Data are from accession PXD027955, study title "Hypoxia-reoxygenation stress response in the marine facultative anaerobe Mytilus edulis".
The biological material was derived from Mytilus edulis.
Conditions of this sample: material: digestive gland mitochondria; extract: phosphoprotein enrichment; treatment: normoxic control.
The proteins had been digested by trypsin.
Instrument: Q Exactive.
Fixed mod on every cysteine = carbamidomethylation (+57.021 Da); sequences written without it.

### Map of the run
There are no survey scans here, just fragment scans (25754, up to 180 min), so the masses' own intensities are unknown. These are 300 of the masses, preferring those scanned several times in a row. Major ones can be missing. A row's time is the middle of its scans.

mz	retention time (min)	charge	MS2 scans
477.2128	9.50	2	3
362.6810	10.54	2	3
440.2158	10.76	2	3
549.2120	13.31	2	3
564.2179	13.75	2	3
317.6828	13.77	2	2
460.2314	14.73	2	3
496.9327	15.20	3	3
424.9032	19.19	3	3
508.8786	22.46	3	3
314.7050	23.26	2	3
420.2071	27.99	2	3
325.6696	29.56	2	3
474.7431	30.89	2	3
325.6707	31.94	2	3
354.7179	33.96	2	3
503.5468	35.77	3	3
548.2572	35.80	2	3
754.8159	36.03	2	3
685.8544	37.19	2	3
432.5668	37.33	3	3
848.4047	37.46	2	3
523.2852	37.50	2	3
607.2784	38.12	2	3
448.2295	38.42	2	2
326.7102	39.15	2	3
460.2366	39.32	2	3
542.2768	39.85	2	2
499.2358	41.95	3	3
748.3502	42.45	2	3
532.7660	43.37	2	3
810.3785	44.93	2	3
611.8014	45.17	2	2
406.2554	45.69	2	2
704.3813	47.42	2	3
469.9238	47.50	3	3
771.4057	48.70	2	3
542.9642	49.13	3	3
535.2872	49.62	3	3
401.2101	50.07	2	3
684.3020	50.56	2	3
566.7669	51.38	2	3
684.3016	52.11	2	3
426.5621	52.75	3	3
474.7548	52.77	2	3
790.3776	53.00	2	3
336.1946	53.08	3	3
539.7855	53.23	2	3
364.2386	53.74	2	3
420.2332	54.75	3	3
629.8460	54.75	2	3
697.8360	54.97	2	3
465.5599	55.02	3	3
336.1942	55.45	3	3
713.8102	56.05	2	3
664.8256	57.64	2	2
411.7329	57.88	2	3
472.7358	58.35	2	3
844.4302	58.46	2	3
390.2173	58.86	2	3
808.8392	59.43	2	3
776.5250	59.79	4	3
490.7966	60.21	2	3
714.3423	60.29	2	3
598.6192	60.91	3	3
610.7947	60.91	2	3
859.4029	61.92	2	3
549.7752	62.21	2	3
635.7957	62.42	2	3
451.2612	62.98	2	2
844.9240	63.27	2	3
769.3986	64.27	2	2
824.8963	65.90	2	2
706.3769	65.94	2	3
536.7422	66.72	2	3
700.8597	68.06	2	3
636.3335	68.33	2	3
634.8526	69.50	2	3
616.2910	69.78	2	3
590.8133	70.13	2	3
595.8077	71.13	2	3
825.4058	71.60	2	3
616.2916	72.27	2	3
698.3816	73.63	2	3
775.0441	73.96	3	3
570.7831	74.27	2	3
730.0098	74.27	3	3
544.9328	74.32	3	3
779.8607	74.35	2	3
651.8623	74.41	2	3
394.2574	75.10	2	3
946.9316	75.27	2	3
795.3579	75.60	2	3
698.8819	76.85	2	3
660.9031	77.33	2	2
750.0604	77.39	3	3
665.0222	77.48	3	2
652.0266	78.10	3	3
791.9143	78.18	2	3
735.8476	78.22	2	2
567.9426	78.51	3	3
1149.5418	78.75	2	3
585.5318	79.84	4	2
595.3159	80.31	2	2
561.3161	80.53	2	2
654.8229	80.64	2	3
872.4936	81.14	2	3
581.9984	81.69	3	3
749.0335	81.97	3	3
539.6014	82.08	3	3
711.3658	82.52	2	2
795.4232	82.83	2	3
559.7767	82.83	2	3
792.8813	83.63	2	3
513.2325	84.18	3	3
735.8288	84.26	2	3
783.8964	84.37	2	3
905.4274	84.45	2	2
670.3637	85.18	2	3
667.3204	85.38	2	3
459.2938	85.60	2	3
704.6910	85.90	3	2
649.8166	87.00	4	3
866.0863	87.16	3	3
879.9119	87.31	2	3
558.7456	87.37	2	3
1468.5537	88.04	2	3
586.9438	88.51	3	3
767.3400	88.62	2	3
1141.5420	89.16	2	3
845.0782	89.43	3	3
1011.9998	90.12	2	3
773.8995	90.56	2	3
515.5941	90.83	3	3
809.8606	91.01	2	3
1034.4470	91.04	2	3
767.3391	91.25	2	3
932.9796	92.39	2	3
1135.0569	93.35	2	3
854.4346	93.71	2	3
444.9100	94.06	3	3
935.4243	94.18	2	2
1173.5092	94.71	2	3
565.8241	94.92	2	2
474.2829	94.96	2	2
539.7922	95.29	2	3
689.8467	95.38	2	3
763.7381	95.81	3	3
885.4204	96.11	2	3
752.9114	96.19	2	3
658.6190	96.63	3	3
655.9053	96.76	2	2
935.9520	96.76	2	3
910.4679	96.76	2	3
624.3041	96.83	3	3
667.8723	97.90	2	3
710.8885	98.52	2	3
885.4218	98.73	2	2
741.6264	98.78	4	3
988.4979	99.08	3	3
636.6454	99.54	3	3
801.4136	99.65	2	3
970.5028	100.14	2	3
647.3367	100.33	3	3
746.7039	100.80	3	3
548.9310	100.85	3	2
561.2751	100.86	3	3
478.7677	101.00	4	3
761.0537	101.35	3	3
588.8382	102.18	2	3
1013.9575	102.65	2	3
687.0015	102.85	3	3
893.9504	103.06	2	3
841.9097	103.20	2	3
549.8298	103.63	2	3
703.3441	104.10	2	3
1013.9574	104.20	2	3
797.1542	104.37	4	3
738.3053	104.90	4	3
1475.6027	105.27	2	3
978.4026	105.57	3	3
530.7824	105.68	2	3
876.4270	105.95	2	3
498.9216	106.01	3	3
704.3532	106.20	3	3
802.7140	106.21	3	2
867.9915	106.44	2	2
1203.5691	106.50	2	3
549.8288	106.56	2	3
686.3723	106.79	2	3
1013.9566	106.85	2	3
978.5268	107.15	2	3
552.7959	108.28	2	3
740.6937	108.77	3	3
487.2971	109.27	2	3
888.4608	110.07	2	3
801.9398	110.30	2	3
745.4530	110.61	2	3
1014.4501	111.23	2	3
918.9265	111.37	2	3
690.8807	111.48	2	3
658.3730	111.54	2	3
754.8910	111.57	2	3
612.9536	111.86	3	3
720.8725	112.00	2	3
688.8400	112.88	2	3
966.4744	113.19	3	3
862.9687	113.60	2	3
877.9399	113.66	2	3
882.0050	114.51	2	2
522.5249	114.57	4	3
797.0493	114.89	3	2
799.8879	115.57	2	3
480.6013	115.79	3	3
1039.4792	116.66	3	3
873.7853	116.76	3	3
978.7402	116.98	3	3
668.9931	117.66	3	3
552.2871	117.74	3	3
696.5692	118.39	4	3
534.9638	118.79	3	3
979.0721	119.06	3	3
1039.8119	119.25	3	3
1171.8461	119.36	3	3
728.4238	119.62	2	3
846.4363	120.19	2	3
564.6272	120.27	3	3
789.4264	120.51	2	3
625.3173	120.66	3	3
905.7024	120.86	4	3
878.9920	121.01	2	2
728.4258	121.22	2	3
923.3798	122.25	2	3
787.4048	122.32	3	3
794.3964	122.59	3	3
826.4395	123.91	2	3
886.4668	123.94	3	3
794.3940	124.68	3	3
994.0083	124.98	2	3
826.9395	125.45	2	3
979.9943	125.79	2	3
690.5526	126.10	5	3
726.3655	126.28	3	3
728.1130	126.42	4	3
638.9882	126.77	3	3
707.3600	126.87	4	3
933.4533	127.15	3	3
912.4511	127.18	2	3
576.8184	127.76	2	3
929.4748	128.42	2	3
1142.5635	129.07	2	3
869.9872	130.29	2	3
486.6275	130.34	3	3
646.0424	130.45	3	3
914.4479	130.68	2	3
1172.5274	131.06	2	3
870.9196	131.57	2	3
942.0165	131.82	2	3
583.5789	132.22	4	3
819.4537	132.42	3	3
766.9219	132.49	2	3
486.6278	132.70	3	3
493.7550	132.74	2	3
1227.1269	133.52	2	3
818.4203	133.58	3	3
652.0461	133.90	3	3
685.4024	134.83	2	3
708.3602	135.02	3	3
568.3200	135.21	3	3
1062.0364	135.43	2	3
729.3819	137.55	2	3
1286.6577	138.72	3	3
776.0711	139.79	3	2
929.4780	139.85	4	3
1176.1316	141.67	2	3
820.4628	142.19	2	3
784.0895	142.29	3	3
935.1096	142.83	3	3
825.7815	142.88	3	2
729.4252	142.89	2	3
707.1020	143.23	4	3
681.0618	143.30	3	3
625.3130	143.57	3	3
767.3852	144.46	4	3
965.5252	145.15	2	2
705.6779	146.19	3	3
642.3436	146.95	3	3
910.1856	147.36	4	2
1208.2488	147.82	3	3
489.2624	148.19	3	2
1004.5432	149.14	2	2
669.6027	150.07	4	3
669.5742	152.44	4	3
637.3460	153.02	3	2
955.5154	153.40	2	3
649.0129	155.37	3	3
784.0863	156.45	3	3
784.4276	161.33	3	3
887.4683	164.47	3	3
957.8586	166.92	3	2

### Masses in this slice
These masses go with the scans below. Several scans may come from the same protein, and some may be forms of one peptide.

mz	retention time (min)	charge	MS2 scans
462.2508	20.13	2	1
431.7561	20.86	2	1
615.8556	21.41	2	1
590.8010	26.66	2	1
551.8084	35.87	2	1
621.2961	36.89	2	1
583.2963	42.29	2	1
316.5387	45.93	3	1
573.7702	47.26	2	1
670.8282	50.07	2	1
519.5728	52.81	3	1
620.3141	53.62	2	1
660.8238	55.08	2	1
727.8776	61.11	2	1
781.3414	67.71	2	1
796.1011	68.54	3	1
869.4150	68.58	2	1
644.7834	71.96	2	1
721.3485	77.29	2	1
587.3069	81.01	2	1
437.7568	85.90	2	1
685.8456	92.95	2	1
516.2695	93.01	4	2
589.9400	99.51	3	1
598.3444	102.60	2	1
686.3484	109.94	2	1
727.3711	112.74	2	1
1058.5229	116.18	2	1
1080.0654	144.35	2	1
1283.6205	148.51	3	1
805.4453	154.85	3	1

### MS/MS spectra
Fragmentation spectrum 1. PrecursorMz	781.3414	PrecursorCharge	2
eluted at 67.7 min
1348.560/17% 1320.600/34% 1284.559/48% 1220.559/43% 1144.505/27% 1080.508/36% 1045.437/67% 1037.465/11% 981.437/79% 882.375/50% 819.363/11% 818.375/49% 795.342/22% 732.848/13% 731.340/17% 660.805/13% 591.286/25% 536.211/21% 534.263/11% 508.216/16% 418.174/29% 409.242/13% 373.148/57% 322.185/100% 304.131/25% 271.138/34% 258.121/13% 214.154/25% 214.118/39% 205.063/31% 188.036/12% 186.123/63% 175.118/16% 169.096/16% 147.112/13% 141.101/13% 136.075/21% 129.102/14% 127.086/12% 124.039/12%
Top candidate: NVGM[+15.9949]VYSGM[+15.9949]GPDFR
Confidence in the match: confident
Lower-ranked matches: -
Fragment assignments: {"Y immonium": 136.08, "y1": 175.12, "a2": 186.12, "int GM[+15.9949]": 205.06, "b2": 214.12, "b3": 271.14, "int VGM[+15.9949]": 304.13, "y2": 322.19, "b4": 418.17, "y4": 534.26, "y5": 591.29, "y7-CH4SO": 731.34, "y7": 795.34, "y8-CH4SO": 818.38, "y8": 882.38, "y9-CH4SO": 981.44, "y9": 1045.44, "y10-CH4SO": 1080.51, "y10": 1144.51, "y12-CH4SO": 1284.56, "y12": 1348.56}

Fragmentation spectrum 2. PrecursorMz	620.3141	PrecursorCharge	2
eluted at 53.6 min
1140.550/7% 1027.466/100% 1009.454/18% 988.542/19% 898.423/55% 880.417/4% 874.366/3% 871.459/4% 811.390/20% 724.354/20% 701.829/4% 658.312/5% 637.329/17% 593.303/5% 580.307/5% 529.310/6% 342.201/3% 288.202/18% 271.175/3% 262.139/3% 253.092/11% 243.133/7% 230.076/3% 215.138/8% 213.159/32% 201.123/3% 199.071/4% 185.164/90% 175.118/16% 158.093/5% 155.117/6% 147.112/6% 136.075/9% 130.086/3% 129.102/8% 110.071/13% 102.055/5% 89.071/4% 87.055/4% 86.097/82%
Top candidate: VIESSSGYELR
Confidence in the match: confident
Lower-ranked matches: -
Fragment assignments: {"L/I immonium": 86.10, "E immonium": 102.06, "Y immonium": 136.08, "y1-NH3": 158.09, "y1": 175.12, "a2": 185.16, "b2": 213.16, "int IE-CO": 215.14, "int IE": 243.13, "y2-NH3": 271.18, "y2": 288.20, "b3": 342.20, "y4": 580.31, "y5": 637.33, "y6": 724.35, "y7": 811.39, "y8-H2O": 880.42, "y8": 898.42, "y9-H2O": 1009.45, "y9": 1027.47, "y10": 1140.55}

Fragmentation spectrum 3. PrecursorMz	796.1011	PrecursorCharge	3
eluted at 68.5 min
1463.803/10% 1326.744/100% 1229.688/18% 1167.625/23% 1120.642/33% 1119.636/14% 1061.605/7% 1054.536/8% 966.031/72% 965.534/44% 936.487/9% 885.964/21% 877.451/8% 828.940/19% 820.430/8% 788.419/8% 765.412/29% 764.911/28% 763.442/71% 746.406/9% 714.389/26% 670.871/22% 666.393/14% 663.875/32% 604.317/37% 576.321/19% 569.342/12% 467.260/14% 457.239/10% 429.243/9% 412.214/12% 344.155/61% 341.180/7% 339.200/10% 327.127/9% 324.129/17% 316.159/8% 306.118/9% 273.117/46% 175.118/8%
Top candidate: SGQAIPLQQHPPAGQLPPPPVTR
Confidence in the match: confident
Lower-ranked matches: -
Fragment assignments: {"y1": 175.12, "b3": 273.12, "a4": 316.16, "b4-NH3": 327.13, "int PLQ": 339.20, "b4": 344.16, "a5": 429.24, "b5": 457.24, "int PLQQ": 467.26, "y5": 569.34, "int PLQQH": 604.32, "y13++": 663.88, "y6": 666.39, "y7": 763.44, "y18++": 965.53, "y18++ isotope": 966.03, "y10": 1061.61, "y12": 1229.69, "y13": 1326.74, "y14": 1463.80}

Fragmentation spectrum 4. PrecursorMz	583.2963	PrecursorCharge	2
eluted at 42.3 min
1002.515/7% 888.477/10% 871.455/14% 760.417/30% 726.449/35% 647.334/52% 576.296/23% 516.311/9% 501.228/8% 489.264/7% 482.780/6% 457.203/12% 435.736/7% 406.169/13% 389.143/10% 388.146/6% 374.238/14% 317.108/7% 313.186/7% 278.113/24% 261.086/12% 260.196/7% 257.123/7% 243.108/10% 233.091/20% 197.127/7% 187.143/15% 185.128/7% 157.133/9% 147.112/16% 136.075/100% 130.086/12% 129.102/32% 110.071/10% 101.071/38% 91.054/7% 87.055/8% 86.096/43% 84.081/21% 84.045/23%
Top candidate: YNQLASDNLK
Confidence in the match: confident
Lower-ranked matches: -
Fragment assignments: {"Q-NH3 immonium": 84.05, "K-NH3 immonium": 84.08, "L/I immonium": 86.10, "N immonium": 87.06, "Q immonium": 101.07, "y1-H2O": 129.10, "y1-NH3": 130.09, "Y immonium": 136.08, "y1": 147.11, "int LA-CO": 157.13, "int LA": 185.13, "int NQ": 243.11, "y2": 260.20, "b2-NH3": 261.09, "b2": 278.11, "int QLA": 313.19, "int SDN": 317.11, "y3": 374.24, "int ASDN": 388.15, "b3-NH3": 389.14, "b3": 406.17, "y8-H2O++": 435.74, "y4": 489.26, "y5": 576.30, "y6": 647.33, "y7": 760.42, "y8-NH3": 871.46, "y8": 888.48, "y9": 1002.52}

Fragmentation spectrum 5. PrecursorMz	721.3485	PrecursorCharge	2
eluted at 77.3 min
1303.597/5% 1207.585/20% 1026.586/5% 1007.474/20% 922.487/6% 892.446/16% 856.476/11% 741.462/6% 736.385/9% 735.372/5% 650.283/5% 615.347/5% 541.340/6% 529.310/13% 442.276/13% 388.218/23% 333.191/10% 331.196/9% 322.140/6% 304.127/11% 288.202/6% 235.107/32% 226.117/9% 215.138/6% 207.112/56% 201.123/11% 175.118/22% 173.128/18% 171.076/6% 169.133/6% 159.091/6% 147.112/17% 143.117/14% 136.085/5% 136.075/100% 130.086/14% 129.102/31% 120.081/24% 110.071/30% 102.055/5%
Top candidate: AYSLDYNNLGPSK
Confidence in the match: confident
Lower-ranked matches: -
Fragment assignments: {"y1-H2O": 129.10, "y1-NH3": 130.09, "Y immonium": 136.08, "y1": 147.11, "int SL-CO": 173.13, "int SL": 201.12, "a2": 207.11, "b2": 235.11, "b3-H2O": 304.13, "b3": 322.14, "y3": 331.20, "y4": 388.22, "y6": 615.35, "y8": 892.45, "y9": 1007.47, "y11": 1207.59}

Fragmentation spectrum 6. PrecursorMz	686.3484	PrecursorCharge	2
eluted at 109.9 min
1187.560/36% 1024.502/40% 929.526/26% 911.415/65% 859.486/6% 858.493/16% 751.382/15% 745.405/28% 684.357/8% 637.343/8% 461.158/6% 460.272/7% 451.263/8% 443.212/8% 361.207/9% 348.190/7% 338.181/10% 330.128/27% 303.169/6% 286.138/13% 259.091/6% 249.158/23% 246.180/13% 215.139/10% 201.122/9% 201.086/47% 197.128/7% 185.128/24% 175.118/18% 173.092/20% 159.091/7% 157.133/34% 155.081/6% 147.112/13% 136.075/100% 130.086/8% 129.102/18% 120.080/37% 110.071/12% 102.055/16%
Top candidate: ALYLCNWIYR
Confidence in the match: confident
Lower-ranked matches: -
Fragment assignments: {"Y immonium": 136.08, "a2": 157.13, "W immonium": 159.09, "y1": 175.12, "b2": 185.13, "y2": 338.18, "b3": 348.19, "y3": 451.26, "int CNW": 461.16, "y4": 637.34, "y5": 751.38, "y6": 911.42, "y7": 1024.50, "y8": 1187.56}
Probable second peptide in the scan: AEEIALGDIVDVK, 2+, precursor 686.37. Ions: y1 147.11, b2 201.09, y2 246.18, b3 330.13, y3 361.21, b4 443.21, y4 460.27, b7 684.36, y7 745.41, y8 858.49, y9 929.53

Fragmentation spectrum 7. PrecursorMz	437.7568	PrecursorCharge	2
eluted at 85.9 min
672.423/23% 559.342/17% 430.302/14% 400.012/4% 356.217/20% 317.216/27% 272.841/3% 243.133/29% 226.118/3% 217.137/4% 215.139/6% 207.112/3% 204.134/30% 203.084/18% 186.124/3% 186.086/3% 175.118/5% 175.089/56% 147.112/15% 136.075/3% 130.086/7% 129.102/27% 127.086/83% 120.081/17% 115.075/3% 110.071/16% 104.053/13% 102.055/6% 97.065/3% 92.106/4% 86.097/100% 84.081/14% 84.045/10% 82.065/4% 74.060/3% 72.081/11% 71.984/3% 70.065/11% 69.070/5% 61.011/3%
Top candidate: AMLEILGK
Confidence in the match: confident
Lower-ranked matches: -
Fragment assignments: {"E-H2O immonium": 84.05, "K-NH3 immonium": 84.08, "L/I immonium": 86.10, "E immonium": 102.06, "M immonium": 104.05, "y1-H2O": 129.10, "y1-NH3": 130.09, "y1": 147.11, "a2": 175.09, "y2-H2O": 186.12, "b2": 203.08, "y2": 204.13, "int LE-CO": 215.14, "int LE": 243.13, "y3": 317.22, "int LEI": 356.22, "y4": 430.30, "y5": 559.34, "y6": 672.42}

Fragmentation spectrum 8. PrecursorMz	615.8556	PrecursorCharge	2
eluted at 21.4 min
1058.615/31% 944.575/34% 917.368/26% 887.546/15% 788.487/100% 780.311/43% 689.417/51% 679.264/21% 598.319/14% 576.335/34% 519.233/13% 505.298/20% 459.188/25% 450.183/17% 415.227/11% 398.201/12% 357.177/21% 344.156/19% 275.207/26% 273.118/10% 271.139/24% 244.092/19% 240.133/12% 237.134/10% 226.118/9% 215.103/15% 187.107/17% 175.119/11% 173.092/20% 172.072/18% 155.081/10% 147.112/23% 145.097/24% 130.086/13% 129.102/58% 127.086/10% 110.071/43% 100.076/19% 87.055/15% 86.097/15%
Top candidate: ATNGVVLATEKK
Confidence in the match: confident
Lower-ranked matches: -
Fragment assignments: {"L/I immonium": 86.10, "N immonium": 87.06, "y1-H2O": 129.10, "y1-NH3": 130.09, "a2": 145.10, "y1": 147.11, "b2-H2O": 155.08, "int NG": 172.07, "b2": 173.09, "int NGV": 271.14, "int TNG": 273.12, "y2": 275.21, "b4": 344.16, "y4": 505.30, "y5": 576.34, "y6": 689.42, "y7": 788.49, "y8": 887.55, "y9": 944.58, "y10": 1058.62}

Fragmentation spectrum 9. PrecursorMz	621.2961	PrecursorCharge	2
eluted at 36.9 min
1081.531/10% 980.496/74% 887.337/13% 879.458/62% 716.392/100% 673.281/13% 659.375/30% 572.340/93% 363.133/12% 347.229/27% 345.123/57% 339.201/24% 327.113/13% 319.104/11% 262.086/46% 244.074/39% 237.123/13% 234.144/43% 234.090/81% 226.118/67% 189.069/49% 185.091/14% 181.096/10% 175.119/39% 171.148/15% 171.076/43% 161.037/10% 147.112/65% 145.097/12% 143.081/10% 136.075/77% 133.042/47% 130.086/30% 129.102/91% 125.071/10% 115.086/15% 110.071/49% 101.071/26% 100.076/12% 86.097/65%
Top candidate: CTTYGSPQLSK
Confidence in the match: confident
Lower-ranked matches: -
Fragment assignments: {"L/I immonium": 86.10, "Q immonium": 101.07, "y1-H2O": 129.10, "y1-NH3": 130.09, "a1": 133.04, "Y immonium": 136.08, "y1": 147.11, "int SP": 185.09, "int PQ": 226.12, "a2": 234.09, "y2": 234.14, "b2-H2O": 244.07, "b2": 262.09, "int PQL": 339.20, "b3-H2O": 345.12, "y3": 347.23, "b3": 363.13, "y5": 572.34, "y6": 659.38, "y7": 716.39, "y8": 879.46, "y9": 980.50}

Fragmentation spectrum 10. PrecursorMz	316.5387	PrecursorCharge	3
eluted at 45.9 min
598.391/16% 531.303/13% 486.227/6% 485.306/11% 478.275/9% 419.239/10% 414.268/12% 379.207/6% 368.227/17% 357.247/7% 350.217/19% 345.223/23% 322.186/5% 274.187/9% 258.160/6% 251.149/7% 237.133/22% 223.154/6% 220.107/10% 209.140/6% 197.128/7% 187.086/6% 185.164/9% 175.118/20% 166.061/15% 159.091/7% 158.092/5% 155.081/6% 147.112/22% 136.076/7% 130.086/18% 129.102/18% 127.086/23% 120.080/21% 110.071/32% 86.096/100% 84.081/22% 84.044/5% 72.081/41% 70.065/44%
Top candidate: LVHLAGPLK
Confidence in the match: confident
Lower-ranked matches: -
Fragment assignments: {"P immonium": 70.07, "V immonium": 72.08, "K-NH3 immonium": 84.08, "L/I immonium": 86.10, "H immonium": 110.07, "int GP-CO": 127.09, "y1-H2O": 129.10, "y1-NH3": 130.09, "y1": 147.11, "int GP": 155.08, "a2": 185.16, "int VH-CO": 209.14, "int HL-CO": 223.15, "int VH": 237.13, "int HL": 251.15, "int HLA": 322.19, "b3": 350.22, "y3": 357.25, "y7++": 368.23, "int HLAG": 379.21, "y4": 414.27, "y5": 485.31, "y6": 598.39}

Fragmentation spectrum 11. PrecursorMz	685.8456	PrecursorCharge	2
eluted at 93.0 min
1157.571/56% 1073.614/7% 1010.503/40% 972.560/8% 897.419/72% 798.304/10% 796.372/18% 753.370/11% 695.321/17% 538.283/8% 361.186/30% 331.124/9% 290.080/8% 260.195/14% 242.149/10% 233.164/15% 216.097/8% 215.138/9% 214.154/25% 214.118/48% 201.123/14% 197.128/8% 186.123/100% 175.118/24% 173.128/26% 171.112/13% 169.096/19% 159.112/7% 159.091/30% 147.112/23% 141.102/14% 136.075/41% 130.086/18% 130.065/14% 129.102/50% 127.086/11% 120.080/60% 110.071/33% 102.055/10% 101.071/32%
Top candidate: NVFITTGNWYR
Confidence in the match: confident
Lower-ranked matches: -
Fragment assignments: {"F immonium": 120.08, "Y immonium": 136.08, "W immonium": 159.09, "y1": 175.12, "a2": 186.12, "int IT-H2O": 197.13, "b2": 214.12, "int IT": 215.14, "b3": 361.19, "y5": 695.32, "y6": 796.37, "y7": 897.42, "y8": 1010.50, "y9": 1157.57}

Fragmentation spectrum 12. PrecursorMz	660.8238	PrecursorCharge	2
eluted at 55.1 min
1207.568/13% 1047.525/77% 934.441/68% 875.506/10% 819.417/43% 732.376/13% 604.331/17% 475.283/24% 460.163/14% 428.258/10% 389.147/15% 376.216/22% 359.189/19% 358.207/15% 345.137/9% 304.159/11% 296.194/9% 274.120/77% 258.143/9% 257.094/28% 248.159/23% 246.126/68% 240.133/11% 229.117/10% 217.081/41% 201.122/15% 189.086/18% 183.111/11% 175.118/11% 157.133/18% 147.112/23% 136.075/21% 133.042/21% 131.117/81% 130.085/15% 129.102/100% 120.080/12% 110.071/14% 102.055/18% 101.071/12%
Top candidate: LCLDSQEVQTK
Confidence in the match: confident
Lower-ranked matches: -
Fragment assignments: {"Q immonium": 101.07, "E immonium": 102.06, "y1-H2O": 129.10, "y1-NH3": 130.09, "C(cam) immonium": 133.04, "y1": 147.11, "int LD-CO": 201.12, "int LD": 229.12, "a2": 246.13, "y2": 248.16, "b2": 274.12, "int SQE": 345.14, "y3-H2O": 358.21, "y3-NH3": 359.19, "y3": 376.22, "int CLD": 389.15, "int DSQE": 460.16, "y4": 475.28, "y5": 604.33, "y6": 732.38, "y7": 819.42, "y8": 934.44, "y9": 1047.53}

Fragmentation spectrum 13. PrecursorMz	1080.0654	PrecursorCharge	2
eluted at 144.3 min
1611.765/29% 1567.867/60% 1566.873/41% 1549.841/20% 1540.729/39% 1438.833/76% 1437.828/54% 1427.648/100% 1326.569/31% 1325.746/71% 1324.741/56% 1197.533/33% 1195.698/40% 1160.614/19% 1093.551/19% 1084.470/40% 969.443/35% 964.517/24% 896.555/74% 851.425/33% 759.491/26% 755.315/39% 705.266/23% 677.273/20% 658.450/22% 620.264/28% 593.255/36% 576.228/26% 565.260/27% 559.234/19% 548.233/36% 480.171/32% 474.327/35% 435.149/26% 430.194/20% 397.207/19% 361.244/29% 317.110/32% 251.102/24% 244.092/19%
Top candidate: YSDNLELEDAIHTAILTLK
Confidence in the match: confident
Lower-ranked matches: -
Fragment assignments: {"b2": 251.10, "int SDN": 317.11, "y3": 361.24, "int SDNL": 430.19, "y4": 474.33, "b4": 480.17, "a5": 565.26, "b5-NH3": 576.23, "b5": 593.26, "y6": 658.45, "b6-NH3": 705.27, "y7": 759.49, "y8": 896.56, "y11": 1195.70, "y12": 1324.74, "y12 isotope": 1325.75, "y13": 1437.83, "y13 isotope": 1438.83, "y14-NH3": 1549.84, "y14": 1566.87, "y14 isotope": 1567.87}

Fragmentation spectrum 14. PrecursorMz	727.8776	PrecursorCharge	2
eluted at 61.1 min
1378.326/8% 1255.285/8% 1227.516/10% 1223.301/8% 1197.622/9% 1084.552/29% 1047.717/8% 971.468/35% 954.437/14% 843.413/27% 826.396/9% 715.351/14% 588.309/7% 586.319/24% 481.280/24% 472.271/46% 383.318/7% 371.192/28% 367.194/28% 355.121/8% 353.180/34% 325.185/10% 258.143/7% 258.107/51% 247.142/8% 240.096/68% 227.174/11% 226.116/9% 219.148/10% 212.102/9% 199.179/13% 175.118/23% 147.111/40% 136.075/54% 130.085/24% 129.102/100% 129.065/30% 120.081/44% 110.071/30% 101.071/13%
Top candidate: EQLLQQENPVEK
Confidence in the match: confident
Lower-ranked matches: -
Fragment assignments: {"Q immonium": 101.07, "y1-H2O": 129.10, "y1-NH3": 130.09, "y1": 147.11, "int LL-CO": 199.18, "int NP": 212.10, "int LL": 227.17, "b2-H2O": 240.10, "b2": 258.11, "y2-H2O": 258.14, "b3-H2O": 353.18, "b3": 371.19, "y4": 472.27, "y5": 586.32, "y6": 715.35, "y7": 843.41, "y8-NH3": 954.44, "y8": 971.47, "y9": 1084.55}

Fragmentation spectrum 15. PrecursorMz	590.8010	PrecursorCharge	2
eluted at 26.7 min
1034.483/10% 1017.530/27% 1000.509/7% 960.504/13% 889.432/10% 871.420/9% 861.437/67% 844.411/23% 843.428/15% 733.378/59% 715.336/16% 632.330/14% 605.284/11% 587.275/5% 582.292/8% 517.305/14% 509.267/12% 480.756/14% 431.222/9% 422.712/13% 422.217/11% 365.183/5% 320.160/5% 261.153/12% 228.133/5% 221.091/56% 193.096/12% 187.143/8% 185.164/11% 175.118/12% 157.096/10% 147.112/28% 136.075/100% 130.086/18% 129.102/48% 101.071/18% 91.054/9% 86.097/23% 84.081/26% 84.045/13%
Top candidate: YGVQTDRVDK
Confidence in the match: confident
Lower-ranked matches: -
Fragment assignments: {"Q-NH3 immonium": 84.05, "K-NH3 immonium": 84.08, "Q immonium": 101.07, "y1-H2O": 129.10, "y1-NH3": 130.09, "Y immonium": 136.08, "y1": 147.11, "int GV": 157.10, "a2": 193.10, "b2": 221.09, "int VQ": 228.13, "b3": 320.16, "y7-H2O++": 422.22, "y7-NH3++": 422.71, "y7++": 431.22, "y8++": 480.76, "y9++": 509.27, "y4": 517.31, "y5": 632.33, "y6": 733.38, "y7-H2O": 843.43, "y7-NH3": 844.41, "y7": 861.44, "y8": 960.50, "y9": 1017.53, "b9": 1034.48}

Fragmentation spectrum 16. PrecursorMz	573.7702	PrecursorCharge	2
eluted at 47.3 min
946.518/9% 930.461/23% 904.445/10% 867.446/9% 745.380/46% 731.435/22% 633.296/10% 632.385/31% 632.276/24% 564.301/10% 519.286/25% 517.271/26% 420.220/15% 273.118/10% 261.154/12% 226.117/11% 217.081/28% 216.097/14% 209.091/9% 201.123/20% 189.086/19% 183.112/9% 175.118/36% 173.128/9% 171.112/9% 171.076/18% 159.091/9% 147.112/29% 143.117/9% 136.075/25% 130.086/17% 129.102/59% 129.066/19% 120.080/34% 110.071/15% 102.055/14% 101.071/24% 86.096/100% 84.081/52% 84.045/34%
Top candidate: TDGQLDNIDR
Confidence in the match: fairly confident
Lower-ranked matches: -
Fragment assignments: {"Q-NH3 immonium": 84.05, "L/I immonium": 86.10, "Q immonium": 101.07, "y1": 175.12, "a2": 189.09, "b2": 217.08, "y2-NH3": 273.12, "y4": 517.27, "y6": 745.38, "y8": 930.46}

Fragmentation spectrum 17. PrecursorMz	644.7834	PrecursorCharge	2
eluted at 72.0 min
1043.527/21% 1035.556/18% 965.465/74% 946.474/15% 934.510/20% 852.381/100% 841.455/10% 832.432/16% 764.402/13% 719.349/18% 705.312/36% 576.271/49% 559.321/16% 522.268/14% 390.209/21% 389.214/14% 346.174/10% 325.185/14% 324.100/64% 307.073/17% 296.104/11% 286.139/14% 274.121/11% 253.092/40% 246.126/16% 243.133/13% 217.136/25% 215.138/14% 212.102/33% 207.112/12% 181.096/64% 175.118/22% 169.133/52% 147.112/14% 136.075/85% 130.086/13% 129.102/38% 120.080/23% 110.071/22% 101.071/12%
Top candidate: YCIFEGEASGR
Confidence in the match: confident
Lower-ranked matches: -
Fragment assignments: {"F immonium": 120.08, "Y immonium": 136.08, "y1": 175.12, "int CI-CO": 246.13, "int CI": 274.12, "a2": 296.10, "b2": 324.10, "y4": 390.21, "y6": 576.27, "y7": 705.31, "y8": 852.38, "y9": 965.47}

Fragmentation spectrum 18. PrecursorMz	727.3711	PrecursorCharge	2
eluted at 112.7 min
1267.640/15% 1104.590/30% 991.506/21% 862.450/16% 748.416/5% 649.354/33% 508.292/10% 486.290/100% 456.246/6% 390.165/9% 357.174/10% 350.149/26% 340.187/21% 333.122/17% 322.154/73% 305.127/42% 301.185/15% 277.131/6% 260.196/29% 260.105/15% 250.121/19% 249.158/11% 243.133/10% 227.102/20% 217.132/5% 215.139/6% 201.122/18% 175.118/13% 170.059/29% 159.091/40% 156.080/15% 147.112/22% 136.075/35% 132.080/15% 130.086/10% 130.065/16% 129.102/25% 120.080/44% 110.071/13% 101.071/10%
Top candidate: WYLENVYPELK
Confidence in the match: confident
Lower-ranked matches: -
Fragment assignments: {"y1-H2O": 129.10, "y1-NH3": 130.09, "Y immonium": 136.08, "y1": 147.11, "W immonium": 159.09, "int LE-CO": 215.14, "int PE": 227.10, "int LE": 243.13, "y2": 260.20, "a2": 322.15, "int PEL": 340.19, "b2": 350.15, "int LEN": 357.17, "int YPE": 390.17, "int LENV": 456.25, "y4": 486.29, "y5": 649.35, "y6": 748.42, "y8": 991.51, "y9": 1104.59}

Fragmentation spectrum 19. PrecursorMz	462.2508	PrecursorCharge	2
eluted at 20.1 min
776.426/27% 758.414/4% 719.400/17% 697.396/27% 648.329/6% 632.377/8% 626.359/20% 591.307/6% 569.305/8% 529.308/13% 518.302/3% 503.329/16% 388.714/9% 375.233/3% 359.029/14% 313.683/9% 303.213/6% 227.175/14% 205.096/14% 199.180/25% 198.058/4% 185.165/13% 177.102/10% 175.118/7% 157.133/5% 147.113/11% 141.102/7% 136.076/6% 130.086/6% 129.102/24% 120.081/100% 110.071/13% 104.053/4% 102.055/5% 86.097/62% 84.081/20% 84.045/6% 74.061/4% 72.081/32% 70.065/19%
Top candidate: FGSESIRK
Confidence in the match: confident
Lower-ranked matches: -
Fragment assignments: {"E-H2O immonium": 84.05, "K-NH3 immonium": 84.08, "L/I immonium": 86.10, "E immonium": 102.06, "F immonium": 120.08, "y1-H2O": 129.10, "y1-NH3": 130.09, "y1": 147.11, "a2": 177.10, "b2": 205.10, "y2": 303.21, "y7++": 388.71, "y4": 503.33, "y5": 632.38, "y6": 719.40, "y7-H2O": 758.41, "y7": 776.43}

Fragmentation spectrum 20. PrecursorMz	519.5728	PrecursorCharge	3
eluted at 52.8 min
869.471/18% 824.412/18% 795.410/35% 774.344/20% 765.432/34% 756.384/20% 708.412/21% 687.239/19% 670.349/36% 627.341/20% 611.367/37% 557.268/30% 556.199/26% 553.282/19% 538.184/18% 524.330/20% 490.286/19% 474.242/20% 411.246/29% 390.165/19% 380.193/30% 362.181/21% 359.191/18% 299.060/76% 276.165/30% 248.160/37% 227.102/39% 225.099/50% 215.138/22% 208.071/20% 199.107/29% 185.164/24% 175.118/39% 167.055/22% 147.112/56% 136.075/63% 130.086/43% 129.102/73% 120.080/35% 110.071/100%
Top candidate: SHDDTMLEHIETK as its M+1 isotope
Confidence in the match: confident
Lower-ranked matches: -
Fragment assignments: {"H immonium": 110.07, "y1-H2O": 129.10, "y1-NH3": 130.09, "y1": 147.11, "b2": 225.10, "y2": 248.16, "y3-H2O": 359.19, "int LEH-H2O": 362.18, "int LEH": 380.19, "y4": 490.29, "b5-H2O": 538.18, "b5": 556.20, "y5": 627.34, "b6": 687.24, "y6": 756.38, "y7": 869.47}

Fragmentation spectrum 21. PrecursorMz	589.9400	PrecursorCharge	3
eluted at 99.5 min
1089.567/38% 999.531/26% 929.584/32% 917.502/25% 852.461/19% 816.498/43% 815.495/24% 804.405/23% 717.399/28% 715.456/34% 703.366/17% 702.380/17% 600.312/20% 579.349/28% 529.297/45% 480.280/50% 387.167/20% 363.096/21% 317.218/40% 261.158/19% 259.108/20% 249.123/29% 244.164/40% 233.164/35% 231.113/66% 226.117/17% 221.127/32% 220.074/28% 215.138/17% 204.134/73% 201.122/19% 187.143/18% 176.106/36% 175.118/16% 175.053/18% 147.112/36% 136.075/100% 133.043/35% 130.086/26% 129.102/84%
Top candidate: CSDYDKFCLVYLGK
Confidence in the match: confident
Lower-ranked matches: -
Fragment assignments: {"y1-H2O": 129.10, "y1-NH3": 130.09, "a1": 133.04, "Y immonium": 136.08, "y1": 147.11, "y2": 204.13, "a2": 220.07, "y3": 317.22, "b3": 363.10, "y4": 480.28, "y5": 579.35, "y11++": 703.37, "y7": 852.46, "y8": 999.53}

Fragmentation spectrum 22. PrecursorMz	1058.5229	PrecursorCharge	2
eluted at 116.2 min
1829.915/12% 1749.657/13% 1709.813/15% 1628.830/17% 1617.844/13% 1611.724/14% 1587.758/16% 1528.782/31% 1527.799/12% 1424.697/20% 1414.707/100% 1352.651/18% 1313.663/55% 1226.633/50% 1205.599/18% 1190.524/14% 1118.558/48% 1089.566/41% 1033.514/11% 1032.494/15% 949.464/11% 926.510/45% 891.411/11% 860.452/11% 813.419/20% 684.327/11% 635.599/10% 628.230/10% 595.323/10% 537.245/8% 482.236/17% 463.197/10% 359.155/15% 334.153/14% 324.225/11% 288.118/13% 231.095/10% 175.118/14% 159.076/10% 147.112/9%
Top candidate: TGEAETITSHYLFALGSYR
Confidence in the match: confident
Lower-ranked matches: -
Fragment assignments: {"b2": 159.08, "y1": 175.12, "int ET": 231.10, "b3": 288.12, "b4": 359.16, "y4": 482.24, "y5": 595.32, "b7-H2O": 684.33, "y7": 813.42, "y8": 926.51, "y9": 1089.57, "b11": 1190.52, "y10": 1226.63, "y11": 1313.66, "y12": 1414.71, "y13": 1527.80, "y14": 1628.83}

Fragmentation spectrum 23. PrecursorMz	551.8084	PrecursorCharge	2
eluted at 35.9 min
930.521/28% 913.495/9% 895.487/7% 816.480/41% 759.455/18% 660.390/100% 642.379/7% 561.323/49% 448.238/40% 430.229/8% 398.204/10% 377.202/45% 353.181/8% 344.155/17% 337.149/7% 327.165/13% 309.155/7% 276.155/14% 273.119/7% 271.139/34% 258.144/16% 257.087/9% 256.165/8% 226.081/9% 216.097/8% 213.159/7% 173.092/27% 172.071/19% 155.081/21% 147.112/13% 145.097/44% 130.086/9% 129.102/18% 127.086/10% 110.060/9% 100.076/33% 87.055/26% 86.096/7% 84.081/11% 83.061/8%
Against scan 8, this peptide measures about 128.09 Da lighter. Recurring here: scan 8's b2, b4 and y1. Moved by the same mass: that scan's y4 to 377.20 (y3 here), y5 to 448.24 (y4 here), y6 to 561.32 (y5 here), y7 to 660.39 (y6 here), y8 to 759.46 (y7 here).
Top candidate: ATNGVVLATEK
Confidence in the match: confident
Lower-ranked matches: -
Fragment assignments: {"K-NH3 immonium": 84.08, "L/I immonium": 86.10, "N immonium": 87.06, "y1-H2O": 129.10, "y1-NH3": 130.09, "a2": 145.10, "y1": 147.11, "b2-H2O": 155.08, "int NG": 172.07, "b2": 173.09, "int VL": 213.16, "int TN": 216.10, "int GVV": 256.17, "y2-H2O": 258.14, "int NGV": 271.14, "int TNG": 273.12, "y2": 276.16, "b4": 344.16, "y3": 377.20, "y4-H2O": 430.23, "y4": 448.24, "y5": 561.32, "y6-H2O": 642.38, "y6": 660.39, "y7": 759.46, "y8": 816.48, "y9-NH3": 913.50, "y9": 930.52}

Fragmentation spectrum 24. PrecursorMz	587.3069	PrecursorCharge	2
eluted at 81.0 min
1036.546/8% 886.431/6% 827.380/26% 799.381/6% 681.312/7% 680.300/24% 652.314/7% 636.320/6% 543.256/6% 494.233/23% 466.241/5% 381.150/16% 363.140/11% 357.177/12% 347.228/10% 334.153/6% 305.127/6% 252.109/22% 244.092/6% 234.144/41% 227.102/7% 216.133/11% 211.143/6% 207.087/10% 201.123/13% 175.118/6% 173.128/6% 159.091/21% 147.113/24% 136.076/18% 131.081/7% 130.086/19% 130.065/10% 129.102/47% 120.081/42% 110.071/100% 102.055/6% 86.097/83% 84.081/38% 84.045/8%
Top candidate: HNEIWFISK
Confidence in the match: confident
Lower-ranked matches: -
Fragment assignments: {"E-H2O immonium": 84.05, "K-NH3 immonium": 84.08, "L/I immonium": 86.10, "E immonium": 102.06, "H immonium": 110.07, "F immonium": 120.08, "y1-H2O": 129.10, "y1-NH3": 130.09, "y1": 147.11, "W immonium": 159.09, "int IS-CO": 173.13, "int IS": 201.12, "y2-H2O": 216.13, "y2": 234.14, "int NE": 244.09, "b2": 252.11, "int WF": 334.15, "y3": 347.23, "int NEI": 357.18, "b3-H2O": 363.14, "b3": 381.15, "a4": 466.24, "b4": 494.23, "int NEIW": 543.26, "b6": 827.38, "y8": 1036.55}

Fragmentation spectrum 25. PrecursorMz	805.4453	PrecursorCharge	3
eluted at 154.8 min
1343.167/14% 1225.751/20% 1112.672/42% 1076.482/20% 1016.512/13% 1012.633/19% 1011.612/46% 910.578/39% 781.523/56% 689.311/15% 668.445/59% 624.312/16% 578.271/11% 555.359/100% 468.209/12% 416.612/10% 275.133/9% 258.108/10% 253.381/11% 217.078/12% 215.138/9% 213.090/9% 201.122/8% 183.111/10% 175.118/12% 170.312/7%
Top candidate: TDEQEVINFLLTTEIIPLGLR
Confidence in the match: confident
Lower-ranked matches: -
Fragment assignments: {"y1": 175.12, "int LT": 215.14, "b2": 217.08, "int EQ": 258.11, "y5": 555.36, "y6": 668.45, "y7": 781.52, "y8": 910.58, "y9": 1011.61, "b9": 1076.48, "y10": 1112.67, "y11": 1225.75}

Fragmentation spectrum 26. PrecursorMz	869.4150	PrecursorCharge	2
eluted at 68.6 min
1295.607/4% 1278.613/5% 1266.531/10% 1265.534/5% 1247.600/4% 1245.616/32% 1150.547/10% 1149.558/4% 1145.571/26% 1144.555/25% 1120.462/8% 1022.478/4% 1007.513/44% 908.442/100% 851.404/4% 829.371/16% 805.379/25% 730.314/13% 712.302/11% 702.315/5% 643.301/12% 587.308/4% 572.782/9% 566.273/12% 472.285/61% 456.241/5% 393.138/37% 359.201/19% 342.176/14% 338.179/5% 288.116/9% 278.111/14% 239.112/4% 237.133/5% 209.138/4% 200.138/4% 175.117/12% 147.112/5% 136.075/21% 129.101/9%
Top candidate: not identified

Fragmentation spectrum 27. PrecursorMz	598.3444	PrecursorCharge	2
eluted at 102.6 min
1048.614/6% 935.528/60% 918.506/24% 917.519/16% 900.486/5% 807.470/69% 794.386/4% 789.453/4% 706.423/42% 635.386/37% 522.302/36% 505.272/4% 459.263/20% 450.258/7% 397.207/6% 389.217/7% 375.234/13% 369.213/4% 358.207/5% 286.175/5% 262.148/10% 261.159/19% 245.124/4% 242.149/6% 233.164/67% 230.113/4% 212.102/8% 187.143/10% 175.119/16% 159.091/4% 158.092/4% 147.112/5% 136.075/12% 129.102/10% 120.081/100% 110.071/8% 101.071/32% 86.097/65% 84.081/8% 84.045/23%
Top candidate: FLQTALFLSR
Confidence in the match: confident
Lower-ranked matches: -
Fragment assignments: {"Q-NH3 immonium": 84.05, "L/I immonium": 86.10, "Q immonium": 101.07, "F immonium": 120.08, "y1-NH3": 158.09, "y1": 175.12, "int QT-H2O": 212.10, "int QT": 230.11, "a2": 233.16, "int LQ": 242.15, "y2-NH3": 245.12, "b2": 261.16, "y2": 262.15, "int TAL": 286.18, "y3-NH3": 358.21, "y3": 375.23, "b3": 389.22, "y8-H2O++": 459.26, "y4-NH3": 505.27, "y4": 522.30, "y5": 635.39, "y6": 706.42, "y7-H2O": 789.45, "y7": 807.47, "b8-NH3": 917.52, "y8-NH3": 918.51, "y8": 935.53, "y9": 1048.61}

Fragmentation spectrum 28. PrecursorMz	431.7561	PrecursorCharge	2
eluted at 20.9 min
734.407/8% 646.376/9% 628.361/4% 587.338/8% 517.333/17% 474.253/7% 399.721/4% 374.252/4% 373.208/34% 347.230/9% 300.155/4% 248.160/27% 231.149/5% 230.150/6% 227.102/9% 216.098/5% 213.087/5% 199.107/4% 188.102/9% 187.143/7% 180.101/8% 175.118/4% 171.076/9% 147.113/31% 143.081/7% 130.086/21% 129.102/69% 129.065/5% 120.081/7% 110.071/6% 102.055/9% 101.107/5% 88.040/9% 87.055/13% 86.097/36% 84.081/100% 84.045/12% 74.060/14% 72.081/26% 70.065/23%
Top candidate: KFLTPEK
Confidence in the match: confident
Lower-ranked matches: -
Fragment assignments: {"P immonium": 70.07, "T immonium": 74.06, "E-H2O immonium": 84.05, "K-NH3 immonium": 84.08, "L/I immonium": 86.10, "a1": 101.11, "E immonium": 102.06, "F immonium": 120.08, "y1-H2O": 129.10, "y1-NH3": 130.09, "y1": 147.11, "y3": 373.21, "y4": 474.25, "y5": 587.34, "y6": 734.41}

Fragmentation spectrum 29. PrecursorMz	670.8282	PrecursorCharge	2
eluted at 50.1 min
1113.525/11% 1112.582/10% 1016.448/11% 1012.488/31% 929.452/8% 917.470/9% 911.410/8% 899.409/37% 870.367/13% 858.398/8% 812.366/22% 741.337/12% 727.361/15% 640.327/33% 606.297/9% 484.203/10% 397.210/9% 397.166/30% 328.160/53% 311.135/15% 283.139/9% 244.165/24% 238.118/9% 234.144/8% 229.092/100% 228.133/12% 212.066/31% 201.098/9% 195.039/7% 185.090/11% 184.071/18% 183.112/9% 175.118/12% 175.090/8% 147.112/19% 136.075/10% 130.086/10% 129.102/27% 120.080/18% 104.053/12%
Top candidate: INPSAMSPPSDPK
Confidence in the match: confident
Lower-ranked matches: -
Fragment assignments: {"M immonium": 104.05, "y1-H2O": 129.10, "y1-NH3": 130.09, "y1": 147.11, "b2": 228.13, "y2": 244.17, "y6": 640.33, "y7": 727.36, "y8": 858.40, "y11": 1113.53}

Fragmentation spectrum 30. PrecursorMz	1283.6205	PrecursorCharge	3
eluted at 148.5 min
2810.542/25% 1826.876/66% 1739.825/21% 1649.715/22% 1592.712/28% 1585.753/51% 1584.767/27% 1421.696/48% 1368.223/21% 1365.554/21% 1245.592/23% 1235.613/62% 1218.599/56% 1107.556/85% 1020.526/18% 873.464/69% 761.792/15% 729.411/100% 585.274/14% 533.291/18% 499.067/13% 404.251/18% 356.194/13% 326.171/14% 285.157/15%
Top candidate: FLLGDKPCQADCSVFGIIGNAYWQSFGSPVESAVK as its M+1 isotope
Confidence in the match: fairly confident
Lower-ranked matches: -
Fragment assignments: {"int IGN": 285.16, "int PVE": 326.17, "int IGNA": 356.19, "y4": 404.25, "y5": 533.29, "y7": 729.41, "y9": 873.46, "y10": 1020.53, "y11": 1107.56, "y12-NH3": 1218.60, "y12": 1235.61, "b11": 1245.59, "y13": 1421.70, "y14": 1584.77, "y17": 1826.88}

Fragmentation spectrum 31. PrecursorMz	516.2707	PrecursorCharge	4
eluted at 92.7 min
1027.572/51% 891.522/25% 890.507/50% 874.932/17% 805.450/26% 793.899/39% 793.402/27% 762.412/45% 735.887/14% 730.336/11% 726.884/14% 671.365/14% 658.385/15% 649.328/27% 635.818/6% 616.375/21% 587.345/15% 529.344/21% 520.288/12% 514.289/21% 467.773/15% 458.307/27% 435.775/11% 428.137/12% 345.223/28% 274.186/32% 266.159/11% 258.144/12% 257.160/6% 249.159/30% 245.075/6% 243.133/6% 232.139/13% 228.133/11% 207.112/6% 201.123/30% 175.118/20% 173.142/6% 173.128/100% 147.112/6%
Top candidate: SILYDENSIHKIEMITR
Confidence in the match: confident
Lower-ranked matches: -
Fragment assignments: {"a2": 173.13, "y1": 175.12, "b2": 201.12, "int IE": 243.13, "int DE": 245.08, "int HK": 266.16, "y8++": 514.29, "y4": 520.29, "y5": 649.33, "y11++": 671.37, "y12-H2O++": 726.88, "y12++": 735.89, "y6": 762.41, "y13++": 793.40, "y13++ isotope": 793.90, "y14++": 874.93, "y7": 890.51, "y8": 1027.57}

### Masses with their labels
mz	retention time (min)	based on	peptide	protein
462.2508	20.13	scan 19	FGSESIRK	Uncharacterized protein (A0A8S3RGU2)
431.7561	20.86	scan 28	KFLTPEK	Uncharacterized protein (A0A8S3TJ10)
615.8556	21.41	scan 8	ATNGVVLATEKK	Proteasome subunit alpha type (A0A8S3UYV2)
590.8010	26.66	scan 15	YGVQTDRVDK	CTTN (A0A8S3QNT9)
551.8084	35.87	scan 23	ATNGVVLATEK	Proteasome subunit alpha type (A0A8S3UYV2)
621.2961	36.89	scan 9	CTTYGSPQLSK	MTOR-associated protein MEAK7 (A0A8S3QRC8)
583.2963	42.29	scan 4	YNQLASDNLK	Polypeptide N-acetylgalactosaminyltransferase (A0A8S3PXW3)
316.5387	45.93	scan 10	LVHLAGPLK	Transmembrane protein 43 (A0A8S3QMJ4)
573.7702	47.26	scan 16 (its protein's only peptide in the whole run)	TDGQLDNIDR	CHMP6 (A0A8S3TJC3) (rests on one peptide)
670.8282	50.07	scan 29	INPSAMSPPSDPK	Transmembrane protein 43 (A0A8S3QMJ4)
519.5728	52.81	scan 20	SHDDTMLEHIETK as its M+1 isotope	Polypeptide N-acetylgalactosaminyltransferase (A0A8S3PXW3)
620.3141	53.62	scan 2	VIESSSGYELR	Heme-binding protein 2 (A0A8S3QLT2)
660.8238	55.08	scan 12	LCLDSQEVQTK	Polypeptide N-acetylgalactosaminyltransferase (A0A8S3PXW3)
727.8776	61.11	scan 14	EQLLQQENPVEK	RABGAP1 (A0A8S3SJC5)
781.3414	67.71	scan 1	NVGM[+15.9949]VYSGM[+15.9949]GPDFR	Proteasome subunit alpha type (A0A8S3UYV2)
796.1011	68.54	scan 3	SGQAIPLQQHPPAGQLPPPPVTR	REPS (A0A8S3ST51)
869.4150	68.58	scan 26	unknown	-
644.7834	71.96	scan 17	YCIFEGEASGR	APMAP (A0A8S3T417)
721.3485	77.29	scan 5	AYSLDYNNLGPSK	REPS (A0A8S3ST51)
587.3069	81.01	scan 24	HNEIWFISK	Heme-binding protein 2 (A0A8S3QLT2)
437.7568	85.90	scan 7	AMLEILGK	MTOR-associated protein MEAK7 (A0A8S3QRC8)
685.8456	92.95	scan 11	NVFITTGNWYR	Uncharacterized protein (A0A8S3RGU2)
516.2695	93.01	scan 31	SILYDENSIHKIEMITR	Proteasome subunit alpha type (A0A8S3UYV2)
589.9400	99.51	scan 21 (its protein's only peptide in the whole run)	CSDYDKFCLVYLGK	Uncharacterized protein (A0A8S3UKT8) (rests on one peptide)
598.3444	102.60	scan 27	FLQTALFLSR	Uncharacterized protein (A0A8S3RGU2)
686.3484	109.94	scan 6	ALYLCNWIYR	ER lumen protein-retaining receptor (A0A8S3SLK5)
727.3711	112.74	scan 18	WYLENVYPELK	Polypeptide N-acetylgalactosaminyltransferase (A0A8S3PXW3)
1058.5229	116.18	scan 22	TGEAETITSHYLFALGSYR	ER lumen protein-retaining receptor (A0A8S3SLK5)
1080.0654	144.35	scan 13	YSDNLELEDAIHTAILTLK	Proteasome subunit alpha type (A0A8S3UYV2)
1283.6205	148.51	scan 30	FLLGDKPCQADCSVFGIIGNAYWQSFGSPVESAVK as its M+1 isotope	Failed axon connections homolog (A0A8S3RQK6)
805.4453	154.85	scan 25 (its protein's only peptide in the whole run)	TDEQEVINFLLTTEIIPLGLR	CCR4-NOT transcription complex subunit 9 (A0A8S3U0D1) (rests on one peptide)

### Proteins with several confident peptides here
- Scans 1, 8, 13, 23 and 31: 5 peptides of Proteasome subunit alpha type (MEDL_62465, A0A8S3UYV2). These scans cover residues 39-50, 53-83 and 175-193 of its 231 residues.
- Scans 2 and 24: 2 peptides of Heme-binding protein 2 (MEDL_12342, A0A8S3QLT2). These scans cover residues 75-85 and 232-240 of its 240 residues.
- Scans 3 and 5: 2 peptides of REPS (MEDL_37880, A0A8S3ST51). These scans cover residues 101-123 and 629-641 of its 747 residues.
- Scans 4, 12, 18 and 20: 4 peptides of Polypeptide N-acetylgalactosaminyltransferase (MEDL_2919, A0A8S3PXW3). These scans cover residues 123-132, 447-457 and 544-567 of its 591 residues.
- Scans 6 and 22: 2 peptides of ER lumen protein-retaining receptor (MEDL_31419, A0A8S3SLK5). These scans cover residues 119-147 of its 201 residues.
- Scans 7 and 9: 2 peptides of MTOR-associated protein MEAK7 (MEDL_14192, A0A8S3QRC8). These scans cover residues 372-382 and 425-432 of its 463 residues.
- Scans 10 and 29: 2 peptides of Transmembrane protein 43 (MEDL_10933, A0A8S3QMJ4). These scans cover residues 94-102 and 212-224 of its 391 residues.
- Scans 11, 19 and 27: 3 peptides of Uncharacterized protein (MEDL_22038, A0A8S3RGU2). These scans cover residues 99-109, 172-179 and 318-327 of its 473 residues.